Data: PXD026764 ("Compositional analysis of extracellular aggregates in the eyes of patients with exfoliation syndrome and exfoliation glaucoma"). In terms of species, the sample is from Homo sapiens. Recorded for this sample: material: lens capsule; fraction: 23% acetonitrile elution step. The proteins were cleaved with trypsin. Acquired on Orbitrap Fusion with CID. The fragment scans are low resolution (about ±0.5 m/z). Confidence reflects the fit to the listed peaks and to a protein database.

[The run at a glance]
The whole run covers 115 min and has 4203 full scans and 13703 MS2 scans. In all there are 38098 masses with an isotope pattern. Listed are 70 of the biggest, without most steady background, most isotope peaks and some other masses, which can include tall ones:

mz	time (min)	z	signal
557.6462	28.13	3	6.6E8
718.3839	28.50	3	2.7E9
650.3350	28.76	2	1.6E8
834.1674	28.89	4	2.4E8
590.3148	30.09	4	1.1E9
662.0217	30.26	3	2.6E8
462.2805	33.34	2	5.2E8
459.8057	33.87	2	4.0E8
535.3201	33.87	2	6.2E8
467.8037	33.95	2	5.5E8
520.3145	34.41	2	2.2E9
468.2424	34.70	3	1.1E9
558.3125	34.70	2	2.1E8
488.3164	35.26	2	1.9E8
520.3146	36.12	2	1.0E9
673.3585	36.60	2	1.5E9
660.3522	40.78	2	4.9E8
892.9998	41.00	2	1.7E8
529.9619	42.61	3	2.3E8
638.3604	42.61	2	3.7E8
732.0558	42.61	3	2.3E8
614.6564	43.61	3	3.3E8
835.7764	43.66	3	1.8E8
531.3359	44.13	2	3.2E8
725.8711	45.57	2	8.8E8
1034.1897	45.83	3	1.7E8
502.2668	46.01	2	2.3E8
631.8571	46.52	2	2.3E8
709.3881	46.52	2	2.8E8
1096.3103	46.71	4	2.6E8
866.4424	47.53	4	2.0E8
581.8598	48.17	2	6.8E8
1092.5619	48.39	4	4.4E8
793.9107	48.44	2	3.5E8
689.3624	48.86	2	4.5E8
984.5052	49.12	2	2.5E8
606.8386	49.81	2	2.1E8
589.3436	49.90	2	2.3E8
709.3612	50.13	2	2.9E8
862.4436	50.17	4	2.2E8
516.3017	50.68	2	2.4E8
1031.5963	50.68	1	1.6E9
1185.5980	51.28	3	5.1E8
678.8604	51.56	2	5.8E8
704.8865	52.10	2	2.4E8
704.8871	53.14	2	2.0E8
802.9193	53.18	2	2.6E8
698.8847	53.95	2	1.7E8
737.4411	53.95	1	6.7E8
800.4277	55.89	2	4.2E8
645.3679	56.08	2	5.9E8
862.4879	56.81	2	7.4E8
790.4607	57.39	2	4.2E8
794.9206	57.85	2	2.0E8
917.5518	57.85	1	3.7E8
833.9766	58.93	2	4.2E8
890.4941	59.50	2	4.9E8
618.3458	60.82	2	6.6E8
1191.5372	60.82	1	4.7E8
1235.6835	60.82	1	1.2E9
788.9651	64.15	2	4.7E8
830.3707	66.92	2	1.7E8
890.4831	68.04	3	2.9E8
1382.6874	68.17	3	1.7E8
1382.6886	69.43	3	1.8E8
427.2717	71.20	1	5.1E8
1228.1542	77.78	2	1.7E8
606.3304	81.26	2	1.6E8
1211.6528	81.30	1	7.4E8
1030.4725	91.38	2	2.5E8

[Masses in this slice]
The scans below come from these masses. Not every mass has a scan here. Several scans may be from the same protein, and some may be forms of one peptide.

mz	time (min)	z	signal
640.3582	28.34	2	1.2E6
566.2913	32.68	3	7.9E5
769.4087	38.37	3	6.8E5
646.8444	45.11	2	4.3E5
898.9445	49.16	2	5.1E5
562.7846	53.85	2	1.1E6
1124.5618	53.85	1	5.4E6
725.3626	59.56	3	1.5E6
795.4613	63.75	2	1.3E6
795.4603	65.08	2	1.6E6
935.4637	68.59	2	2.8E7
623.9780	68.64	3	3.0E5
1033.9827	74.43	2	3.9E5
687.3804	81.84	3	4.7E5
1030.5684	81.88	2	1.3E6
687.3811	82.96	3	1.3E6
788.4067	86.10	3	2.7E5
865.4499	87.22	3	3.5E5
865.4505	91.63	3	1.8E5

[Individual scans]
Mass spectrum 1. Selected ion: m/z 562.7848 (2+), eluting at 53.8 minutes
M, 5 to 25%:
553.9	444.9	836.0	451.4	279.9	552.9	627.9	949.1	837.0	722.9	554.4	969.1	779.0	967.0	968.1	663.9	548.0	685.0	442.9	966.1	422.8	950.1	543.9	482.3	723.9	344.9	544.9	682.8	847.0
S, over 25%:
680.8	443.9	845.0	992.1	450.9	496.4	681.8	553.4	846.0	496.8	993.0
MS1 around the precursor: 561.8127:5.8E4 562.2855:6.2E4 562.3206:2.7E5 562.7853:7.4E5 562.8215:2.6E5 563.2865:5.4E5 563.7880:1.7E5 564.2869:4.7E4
Peptide matches:
#1 (+229.16)-TLPSGC(+57.02)FN, 0.90
Fragment matches: 279.9 y2, 496.8 y4, 680.8 y6, 443.9 b2, 627.9 b4, 685.0 b5, 845.0 b6, 992.1 b7, 422.8 y3-NH3, 663.9 y6-NH3, 553.4 precursor-H2O++, 444.9 b2 iso1, 681.8 y6 iso1, 846.0 b6 iso1, 993.0 b7 iso1

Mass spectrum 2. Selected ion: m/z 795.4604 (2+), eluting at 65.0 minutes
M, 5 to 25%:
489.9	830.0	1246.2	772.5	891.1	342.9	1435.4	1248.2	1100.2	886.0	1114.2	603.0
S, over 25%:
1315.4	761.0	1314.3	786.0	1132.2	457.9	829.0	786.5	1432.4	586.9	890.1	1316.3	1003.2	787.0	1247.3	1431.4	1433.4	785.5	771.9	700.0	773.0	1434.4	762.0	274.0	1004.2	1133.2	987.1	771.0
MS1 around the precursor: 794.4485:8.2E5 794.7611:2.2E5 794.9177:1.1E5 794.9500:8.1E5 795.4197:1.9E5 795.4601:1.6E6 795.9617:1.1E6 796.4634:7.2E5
Peptide matches:
#1 (+229.16)-LN(+0.98)EIEGTLNK(+229.16), 0.98
Fragment matches: 489.9 y2, 603.0 y3, 761.0 y5, 890.1 y6, 1003.2 y7, 1132.2 y8, 1247.3 y9, 342.9 b1, 457.9 b2, 586.9 b3, 700.0 b4, 829.0 b5, 886.0 b6, 987.1 b7, 1100.2 b8, 1114.2 y8-H2O, 786.0 precursor-H2O++, 762.0 y5 iso1, 830.0 b5 iso1, 891.1 y6 iso1, 1004.2 y7 iso1, 1133.2 y8 iso1, 1248.2 y9 iso1

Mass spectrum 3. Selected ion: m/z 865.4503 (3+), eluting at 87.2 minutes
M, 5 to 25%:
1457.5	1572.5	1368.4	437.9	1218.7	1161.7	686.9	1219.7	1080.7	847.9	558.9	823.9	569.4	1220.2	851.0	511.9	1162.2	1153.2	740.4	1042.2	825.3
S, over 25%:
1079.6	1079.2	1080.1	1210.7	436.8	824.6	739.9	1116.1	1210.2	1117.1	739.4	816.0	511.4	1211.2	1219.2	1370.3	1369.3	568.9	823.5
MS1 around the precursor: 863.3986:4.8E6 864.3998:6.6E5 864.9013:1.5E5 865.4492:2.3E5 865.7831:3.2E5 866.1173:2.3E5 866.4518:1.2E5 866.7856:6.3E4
Peptide matches:
#1 (+229.16)-DTLQEANDILN(+0.98)N(+0.98)LK(+229.16)DFDR, 0.45
#2 (+229.16)-DTLQEAN(+0.98)DILNN(+0.98)LK(+229.16)DFDR, 0.10
#3 (+229.16)-DTLQEAN(+0.98)DILN(+0.98)NLK(+229.16)DFDR, 0.10
Positional isomers that this scan does not fully resolve.
Fragment matches, assuming the first: 436.8 y3, 511.4 y6++, 568.9 y7++, 739.9 y10++, 558.9 b3, 816.0 b5, 1116.1 b8, 1457.5 b11, 1572.5 b12, 1079.6 b15++, 1153.2 b16++, 1210.7 b17++, 437.9 y3 iso1, 1117.1 b8 iso1

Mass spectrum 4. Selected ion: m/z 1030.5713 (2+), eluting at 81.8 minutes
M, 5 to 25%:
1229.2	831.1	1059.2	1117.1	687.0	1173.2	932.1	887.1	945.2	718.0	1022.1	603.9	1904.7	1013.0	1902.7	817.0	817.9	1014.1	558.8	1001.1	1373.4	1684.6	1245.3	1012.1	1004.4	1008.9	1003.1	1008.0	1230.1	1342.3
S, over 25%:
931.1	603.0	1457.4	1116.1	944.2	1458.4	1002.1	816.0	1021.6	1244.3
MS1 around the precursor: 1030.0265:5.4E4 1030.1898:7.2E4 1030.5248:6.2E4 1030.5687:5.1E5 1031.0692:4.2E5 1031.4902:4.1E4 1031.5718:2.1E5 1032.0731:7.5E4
Peptide matches:
#1 (+229.16)-DTLQEANDILN(+0.98)NLK(+229.16), 0.95
Fragment matches: 603.0 y3, 718.0 y4, 831.1 y5, 944.2 y6, 1059.2 y7, 1173.2 y8, 1244.3 y9, 1373.4 y10, 558.8 b3, 687.0 b4, 816.0 b5, 887.1 b6, 1001.1 b7, 1116.1 b8, 1229.2 b9, 1342.3 b10, 1457.4 b11, 1684.6 b13, 603.9 y3 iso1, 817.0 b5 iso1, 945.2 y6 iso1, 1117.1 b8 iso1, 1230.1 b9 iso1, 1245.3 y9 iso1, 1458.4 b11 iso1

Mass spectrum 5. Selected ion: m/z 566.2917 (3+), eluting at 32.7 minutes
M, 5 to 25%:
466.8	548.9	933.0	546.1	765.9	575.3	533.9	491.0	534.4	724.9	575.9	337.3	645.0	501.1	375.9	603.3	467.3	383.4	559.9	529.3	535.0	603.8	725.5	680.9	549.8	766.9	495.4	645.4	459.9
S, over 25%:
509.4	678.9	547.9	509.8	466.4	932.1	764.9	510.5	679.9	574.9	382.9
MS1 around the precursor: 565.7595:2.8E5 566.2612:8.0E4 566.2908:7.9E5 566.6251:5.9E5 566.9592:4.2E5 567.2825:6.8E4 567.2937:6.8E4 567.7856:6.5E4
Peptide matches:
#1 C(+57.02)SC(+57.02)K(+229.16)PGVMGDK(+229.16), 0.99
Fragment matches: 375.9 y1, 491.0 y2, 547.9 y3, 678.9 y4, 932.1 y7, 466.4 y7++, 645.0 y8++, 724.9 y9++, 764.9 b4, 382.9 b4++, 459.9 b6++, 509.4 b7++, 574.9 b8++, 603.3 b9++, 548.9 y3 iso1, 679.9 y4 iso1, 765.9 b4 iso1, 933.0 y7 iso1

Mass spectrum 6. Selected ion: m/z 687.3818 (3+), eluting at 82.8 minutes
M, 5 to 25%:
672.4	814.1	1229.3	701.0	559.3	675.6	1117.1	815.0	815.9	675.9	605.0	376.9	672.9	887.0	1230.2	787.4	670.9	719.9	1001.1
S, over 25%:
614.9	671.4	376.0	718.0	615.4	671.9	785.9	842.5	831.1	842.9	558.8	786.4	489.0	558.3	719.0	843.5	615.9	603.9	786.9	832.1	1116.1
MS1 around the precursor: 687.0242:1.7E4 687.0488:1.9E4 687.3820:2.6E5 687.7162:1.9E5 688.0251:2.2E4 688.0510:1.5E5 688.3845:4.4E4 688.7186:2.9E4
Same neutral mass as scan 4, at another charge. A modification may sit on another residue here, which would move the fragments between the two sites. Shared peaks include that scan's b6, b7, b8, b9, y4 and y5.
Peptide matches:
#1 (+229.16)-DTLQEANDILNN(+0.98)LK(+229.16), 0.85
#2 (+229.16)-DTLQEANDILN(+0.98)NLK(+229.16), 0.10
Positional isomers that this scan does not fully resolve.
Fragment matches, assuming the first: 376.0 y1, 489.0 y2, 603.9 y3, 718.0 y4, 831.1 y5, 887.0 b6, 1001.1 b7, 1116.1 b8, 558.3 b8++, 1229.3 b9, 614.9 b9++, 671.4 b10++, 785.9 b12++, 842.5 b13++, 701.0 y4-NH3, 814.1 y5-NH3, 376.9 y1 iso1, 605.0 y3 iso1, 719.0 y4 iso1, 815.0 y5-NH3 iso1, 832.1 y5 iso1, 1117.1 b8 iso1, 1230.2 b9 iso1

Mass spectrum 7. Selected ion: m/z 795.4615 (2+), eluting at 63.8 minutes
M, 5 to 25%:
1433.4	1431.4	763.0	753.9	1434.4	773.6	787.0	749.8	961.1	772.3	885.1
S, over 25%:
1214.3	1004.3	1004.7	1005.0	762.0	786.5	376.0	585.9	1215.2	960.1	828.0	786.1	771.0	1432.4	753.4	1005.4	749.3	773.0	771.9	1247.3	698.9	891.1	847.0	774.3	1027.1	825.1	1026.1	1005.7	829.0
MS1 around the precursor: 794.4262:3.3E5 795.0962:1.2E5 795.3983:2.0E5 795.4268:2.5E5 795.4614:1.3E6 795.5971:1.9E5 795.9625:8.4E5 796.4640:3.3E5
Peptide matches:
#1 (+229.16)-LNEIEGTLN(+0.98)K(+229.16), 0.95
Fragment matches: 376.0 y1, 762.0 y5, 891.1 y6, 1004.3 y7, 1247.3 y9, 585.9 b3, 698.9 b4, 828.0 b5, 885.1 b6, 1214.3 b9, 786.5 precursor-H2O++, 763.0 y5 iso1, 829.0 b5 iso1, 1215.2 b9 iso1

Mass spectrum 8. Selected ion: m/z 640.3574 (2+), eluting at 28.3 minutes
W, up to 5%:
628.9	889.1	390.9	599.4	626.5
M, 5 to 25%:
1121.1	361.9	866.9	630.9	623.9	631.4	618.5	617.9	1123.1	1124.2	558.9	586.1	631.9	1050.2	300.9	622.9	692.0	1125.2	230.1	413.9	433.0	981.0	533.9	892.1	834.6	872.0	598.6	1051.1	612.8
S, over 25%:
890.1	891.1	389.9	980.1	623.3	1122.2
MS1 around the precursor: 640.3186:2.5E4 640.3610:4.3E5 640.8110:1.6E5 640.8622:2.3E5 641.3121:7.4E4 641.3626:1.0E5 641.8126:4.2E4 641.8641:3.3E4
Peptide matches:
#1 (+229.16)-C(+57.02)PTGTTGK(+229.16), 0.90
Fragment matches: 433.0 y2, 533.9 y3, 692.0 y5, 890.1 y7, 389.9 b1, 617.9 y4-NH3, 872.0 y7-H2O, 361.9 a1, 630.9 precursor-H2O++, 390.9 b1 iso1, 891.1 y7 iso1

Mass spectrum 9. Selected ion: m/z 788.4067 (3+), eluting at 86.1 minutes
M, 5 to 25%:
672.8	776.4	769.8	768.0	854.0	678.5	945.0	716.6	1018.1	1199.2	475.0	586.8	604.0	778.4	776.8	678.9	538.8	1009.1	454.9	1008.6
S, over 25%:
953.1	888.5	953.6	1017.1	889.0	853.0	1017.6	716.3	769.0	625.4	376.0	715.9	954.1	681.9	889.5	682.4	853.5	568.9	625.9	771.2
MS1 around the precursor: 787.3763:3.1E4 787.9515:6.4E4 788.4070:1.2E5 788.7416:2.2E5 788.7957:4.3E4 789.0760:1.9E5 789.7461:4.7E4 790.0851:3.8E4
Peptide matches:
#1 DTLQEANDILNNLK(+229.16)DFDR, 0.90
Fragment matches: 568.9 y7++, 625.9 y8++, 682.4 y9++, 853.5 y12++, 889.0 y13++, 953.6 y14++, 1017.6 y15++, 678.9 y15+++, 716.6 y16+++, 1008.6 y15-H2O++

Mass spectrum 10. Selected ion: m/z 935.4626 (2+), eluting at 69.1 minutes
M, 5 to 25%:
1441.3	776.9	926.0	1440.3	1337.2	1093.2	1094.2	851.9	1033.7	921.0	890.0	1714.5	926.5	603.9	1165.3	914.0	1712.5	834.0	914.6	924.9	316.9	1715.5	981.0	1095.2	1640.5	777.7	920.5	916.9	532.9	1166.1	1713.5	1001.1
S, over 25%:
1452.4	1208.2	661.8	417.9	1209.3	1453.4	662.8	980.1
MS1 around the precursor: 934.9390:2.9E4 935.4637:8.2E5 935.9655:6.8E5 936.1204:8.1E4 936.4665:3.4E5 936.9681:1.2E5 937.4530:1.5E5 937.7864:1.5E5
Peptide matches:
#1 (+229.16)-SISSTFQIDEDGWR, 0.99
Fragment matches: 417.9 y3, 532.9 y4, 661.8 y5, 776.9 y6, 890.0 y7, 1440.3 y12, 316.9 b1, 603.9 b4, 980.1 b7, 1093.2 b8, 1208.2 b9, 1337.2 b10, 1452.4 b11, 1001.1 y8-NH3, 834.0 b6-H2O, 926.0 precursor-H2O++, 662.8 y5 iso1, 777.7 y6 iso1, 981.0 b7 iso1, 1209.3 b9 iso1, 1453.4 b11 iso1

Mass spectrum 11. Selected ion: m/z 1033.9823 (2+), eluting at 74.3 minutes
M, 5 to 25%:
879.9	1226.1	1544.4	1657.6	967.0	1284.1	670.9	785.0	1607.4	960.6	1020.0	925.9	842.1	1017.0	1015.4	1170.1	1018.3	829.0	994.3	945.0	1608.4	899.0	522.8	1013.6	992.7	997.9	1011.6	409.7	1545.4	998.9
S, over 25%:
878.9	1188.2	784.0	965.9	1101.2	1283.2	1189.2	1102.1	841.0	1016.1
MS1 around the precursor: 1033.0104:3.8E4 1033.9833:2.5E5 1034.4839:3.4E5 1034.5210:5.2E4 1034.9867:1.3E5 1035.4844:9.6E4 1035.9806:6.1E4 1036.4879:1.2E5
Peptide matches:
#1 (+229.16)-ETPNLGPYSPC(+57.02)VLC(+57.02)AC(+57.02), 0.99
Fragment matches: 409.7 y3, 522.8 y4, 878.9 y7, 965.9 y8, 1226.1 y10, 1283.2 y11, 1607.4 y14, 670.9 b4, 784.0 b5, 841.0 b6, 1101.2 b8, 1188.2 b9, 1544.4 b12, 1657.6 b13, 1170.1 b9-H2O, 785.0 b5 iso1, 842.1 b6 iso1, 879.9 y7 iso1, 967.0 y8 iso1, 1102.1 b8 iso1, 1189.2 b9 iso1, 1284.1 y11 iso1, 1545.4 b12 iso1, 1608.4 y14 iso1

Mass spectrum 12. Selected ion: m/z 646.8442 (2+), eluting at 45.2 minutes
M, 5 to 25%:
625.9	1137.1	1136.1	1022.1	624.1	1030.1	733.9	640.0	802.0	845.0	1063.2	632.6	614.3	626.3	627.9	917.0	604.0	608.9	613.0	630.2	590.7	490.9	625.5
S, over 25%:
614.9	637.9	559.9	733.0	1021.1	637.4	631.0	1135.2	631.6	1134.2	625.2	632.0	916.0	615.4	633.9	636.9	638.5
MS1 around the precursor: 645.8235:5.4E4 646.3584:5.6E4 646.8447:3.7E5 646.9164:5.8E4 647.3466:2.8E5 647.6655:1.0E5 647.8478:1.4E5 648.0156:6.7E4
Peptide matches:
#1 (+229.16)-FNLESSNPR, 0.95
Fragment matches: 559.9 y5, 802.0 y7, 916.0 y8, 490.9 b2, 604.0 b3, 733.0 b4, 1021.1 b7, 637.9 precursor-H2O++, 733.9 b4 iso1, 917.0 y8 iso1, 1022.1 b7 iso1

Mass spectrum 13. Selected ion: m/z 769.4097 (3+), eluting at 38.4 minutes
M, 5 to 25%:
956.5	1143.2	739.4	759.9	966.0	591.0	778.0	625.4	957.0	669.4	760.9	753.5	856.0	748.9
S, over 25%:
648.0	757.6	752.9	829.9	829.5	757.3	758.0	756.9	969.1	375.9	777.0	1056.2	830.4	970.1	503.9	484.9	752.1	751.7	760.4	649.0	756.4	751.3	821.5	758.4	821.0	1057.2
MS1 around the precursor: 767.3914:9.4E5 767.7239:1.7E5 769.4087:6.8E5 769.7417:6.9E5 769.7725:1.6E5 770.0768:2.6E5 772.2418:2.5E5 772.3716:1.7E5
Peptide matches:
#1 (+229.16)-LGRQGN(+0.98)LSSSGNQEGSQK(+229.16), 0.35
#2 (+229.16)-LGR(+0.98)QGNLSSSGNQEGSQK(+229.16), 0.20
#3 (+229.16)-LGRQ(+0.98)GNLSSSGNQEGSQK(+229.16), 0.15
#4 (+229.16)-LGRQGNLSSSGNQ(+0.98)EGSQK(+229.16), 0.10
Positional isomers that this scan does not fully resolve.
Fragment matches, assuming the first: 375.9 y1, 503.9 y2, 591.0 y3, 648.0 y4, 777.0 y5, 625.4 y10++, 669.4 y11++, 856.0 b6, 969.1 b7, 484.9 b7++, 1056.2 b8, 1143.2 b9, 829.9 b14++, 966.0 b17++, 759.9 y5-NH3, 821.0 b14-NH3++ or b14-H2O++, 957.0 b17-H2O++ or b17-NH3++, 649.0 y4 iso1, 778.0 y5 iso1, 970.1 b7 iso1, 1057.2 b8 iso1

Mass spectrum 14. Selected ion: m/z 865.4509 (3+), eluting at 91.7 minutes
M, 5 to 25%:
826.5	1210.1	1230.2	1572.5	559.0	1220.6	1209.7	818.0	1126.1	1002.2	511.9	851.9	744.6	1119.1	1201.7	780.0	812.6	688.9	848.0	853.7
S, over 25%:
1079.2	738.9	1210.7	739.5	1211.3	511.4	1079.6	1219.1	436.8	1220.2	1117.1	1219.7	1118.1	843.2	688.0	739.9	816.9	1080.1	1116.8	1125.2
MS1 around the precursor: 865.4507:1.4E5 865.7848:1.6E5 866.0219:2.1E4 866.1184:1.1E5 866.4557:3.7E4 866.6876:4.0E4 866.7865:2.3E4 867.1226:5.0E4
Peptide matches:
#1 (+229.16)-DTLQ(+0.98)EANDILNN(+0.98)LK(+229.16)DFDR, 0.60
#2 (+229.16)-DTLQ(+0.98)EANDILN(+0.98)NLK(+229.16)DFDR, 0.25
#3 (+229.16)-DTLQ(+0.98)EAN(+0.98)DILNNLK(+229.16)DFDR, 0.05
Positional isomers that this scan does not fully resolve.
Fragment matches, assuming the first: 436.8 y3, 511.4 y6++, 738.9 y10++, 853.7 y12++, 1125.2 y17++, 559.0 b3, 688.0 b4, 816.9 b5, 1002.2 b7, 1117.1 b8, 1230.2 b9, 1572.5 b12, 843.2 b13++, 1079.2 b15++, 1210.7 b17++, 1116.8 y17-NH3++ or y17-H2O++, 1201.7 b17-NH3++ or b17-H2O++, 688.9 b4 iso1, 818.0 b5 iso1

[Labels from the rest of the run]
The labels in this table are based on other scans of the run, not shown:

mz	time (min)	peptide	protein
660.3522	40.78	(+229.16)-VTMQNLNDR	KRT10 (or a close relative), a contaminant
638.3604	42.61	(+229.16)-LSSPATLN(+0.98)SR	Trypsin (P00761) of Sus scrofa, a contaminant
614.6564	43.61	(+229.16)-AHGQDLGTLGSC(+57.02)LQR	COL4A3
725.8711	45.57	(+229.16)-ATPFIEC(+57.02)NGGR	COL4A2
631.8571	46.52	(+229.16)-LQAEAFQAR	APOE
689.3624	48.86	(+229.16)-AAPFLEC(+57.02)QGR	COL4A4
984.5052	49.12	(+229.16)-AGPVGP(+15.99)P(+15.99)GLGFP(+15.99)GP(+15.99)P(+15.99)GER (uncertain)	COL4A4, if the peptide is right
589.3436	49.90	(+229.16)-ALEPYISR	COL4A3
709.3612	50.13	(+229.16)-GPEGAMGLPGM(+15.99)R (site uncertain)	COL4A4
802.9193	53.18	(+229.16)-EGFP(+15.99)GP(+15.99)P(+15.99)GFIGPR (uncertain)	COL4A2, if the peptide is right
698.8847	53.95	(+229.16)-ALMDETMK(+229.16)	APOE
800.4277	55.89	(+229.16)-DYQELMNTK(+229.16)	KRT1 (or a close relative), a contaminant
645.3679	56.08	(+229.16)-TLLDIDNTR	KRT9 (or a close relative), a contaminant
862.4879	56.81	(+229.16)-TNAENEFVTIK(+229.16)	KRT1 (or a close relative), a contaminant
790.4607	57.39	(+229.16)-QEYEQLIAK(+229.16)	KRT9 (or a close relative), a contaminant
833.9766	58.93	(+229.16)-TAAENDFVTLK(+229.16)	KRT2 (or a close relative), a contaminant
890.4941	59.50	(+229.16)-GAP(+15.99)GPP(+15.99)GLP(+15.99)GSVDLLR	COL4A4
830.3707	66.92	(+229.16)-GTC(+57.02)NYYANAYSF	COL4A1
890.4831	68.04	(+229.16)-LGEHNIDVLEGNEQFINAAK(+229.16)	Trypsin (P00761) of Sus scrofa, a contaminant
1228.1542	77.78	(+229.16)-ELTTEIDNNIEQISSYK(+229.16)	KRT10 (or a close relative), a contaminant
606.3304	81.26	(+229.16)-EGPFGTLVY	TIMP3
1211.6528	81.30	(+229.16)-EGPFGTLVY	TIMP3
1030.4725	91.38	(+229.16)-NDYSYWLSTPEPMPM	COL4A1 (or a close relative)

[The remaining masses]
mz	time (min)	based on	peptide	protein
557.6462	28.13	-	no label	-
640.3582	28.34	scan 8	(+229.16)-C(+57.02)PTGTTGK(+229.16)	LAMC1
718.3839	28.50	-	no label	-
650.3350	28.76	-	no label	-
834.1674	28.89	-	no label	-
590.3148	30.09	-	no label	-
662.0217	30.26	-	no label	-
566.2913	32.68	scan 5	C(+57.02)SC(+57.02)K(+229.16)PGVMGDK(+229.16)	LAMC1
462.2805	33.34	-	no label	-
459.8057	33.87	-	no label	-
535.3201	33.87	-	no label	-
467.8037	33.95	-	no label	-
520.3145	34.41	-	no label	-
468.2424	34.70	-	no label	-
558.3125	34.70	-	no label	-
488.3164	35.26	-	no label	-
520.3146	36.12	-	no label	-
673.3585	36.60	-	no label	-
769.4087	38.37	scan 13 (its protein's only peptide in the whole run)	(+229.16)-LGRQGN(+0.98)LSSSGNQEGSQK(+229.16) (only a guess)	FLG2, a contaminant, if the peptide is right (rests on one peptide)
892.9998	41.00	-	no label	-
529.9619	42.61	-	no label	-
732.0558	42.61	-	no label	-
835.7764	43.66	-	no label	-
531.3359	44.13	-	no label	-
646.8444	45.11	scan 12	(+229.16)-FNLESSNPR	LAMC1
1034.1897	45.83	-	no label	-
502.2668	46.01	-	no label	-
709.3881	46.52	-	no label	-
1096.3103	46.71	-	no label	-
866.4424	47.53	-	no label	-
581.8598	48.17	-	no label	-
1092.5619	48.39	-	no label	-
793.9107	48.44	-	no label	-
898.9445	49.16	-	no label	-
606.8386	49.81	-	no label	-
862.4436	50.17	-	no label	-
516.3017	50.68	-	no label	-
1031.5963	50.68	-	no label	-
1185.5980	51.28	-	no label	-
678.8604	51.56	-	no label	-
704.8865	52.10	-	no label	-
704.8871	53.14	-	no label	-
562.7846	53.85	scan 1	(+229.16)-TLPSGC(+57.02)FN	LAMC1
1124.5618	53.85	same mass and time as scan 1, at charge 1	(+229.16)-TLPSGC(+57.02)FN	LAMC1
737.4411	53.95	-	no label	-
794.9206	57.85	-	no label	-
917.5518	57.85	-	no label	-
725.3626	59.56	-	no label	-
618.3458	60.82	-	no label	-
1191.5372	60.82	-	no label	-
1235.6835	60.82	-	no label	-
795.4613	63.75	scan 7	(+229.16)-LNEIEGTLN(+0.98)K(+229.16)	LAMC1
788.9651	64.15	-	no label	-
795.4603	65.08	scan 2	(+229.16)-LN(+0.98)EIEGTLNK(+229.16)	LAMC1
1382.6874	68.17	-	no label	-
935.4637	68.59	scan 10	(+229.16)-SISSTFQIDEDGWR	LAMC1
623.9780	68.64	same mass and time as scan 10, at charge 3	(+229.16)-SISSTFQIDEDGWR	LAMC1
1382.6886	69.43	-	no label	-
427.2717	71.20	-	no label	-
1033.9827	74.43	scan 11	(+229.16)-ETPNLGPYSPC(+57.02)VLC(+57.02)AC(+57.02)	LAMC1
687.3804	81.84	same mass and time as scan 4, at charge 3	(+229.16)-DTLQEANDILN(+0.98)NLK(+229.16)	LAMC1
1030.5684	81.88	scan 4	(+229.16)-DTLQEANDILN(+0.98)NLK(+229.16)	LAMC1
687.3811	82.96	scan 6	(+229.16)-DTLQEANDILNN(+0.98)LK(+229.16) (site uncertain)	LAMC1
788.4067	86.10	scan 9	DTLQEANDILNNLK(+229.16)DFDR	LAMC1
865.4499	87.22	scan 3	(+229.16)-DTLQEANDILN(+0.98)N(+0.98)LK(+229.16)DFDR (only a guess)	LAMC1, if the peptide is right
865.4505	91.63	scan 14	(+229.16)-DTLQ(+0.98)EANDILNN(+0.98)LK(+229.16)DFDR (site uncertain)	LAMC1

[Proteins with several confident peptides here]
- Scans 1, 2, 4, 5, 6, 7, 8, 9, 10, 11, 12 and 14: 9 peptides of Laminin subunit gamma-1 (LAMC1, P11047). These scans cover residues 416-426, 482-490, 514-527, 711-726, 795-802, 1358-1375, 1535-1544 and 1595-1602 of its 1609 residues. Scan 3 may belong here too.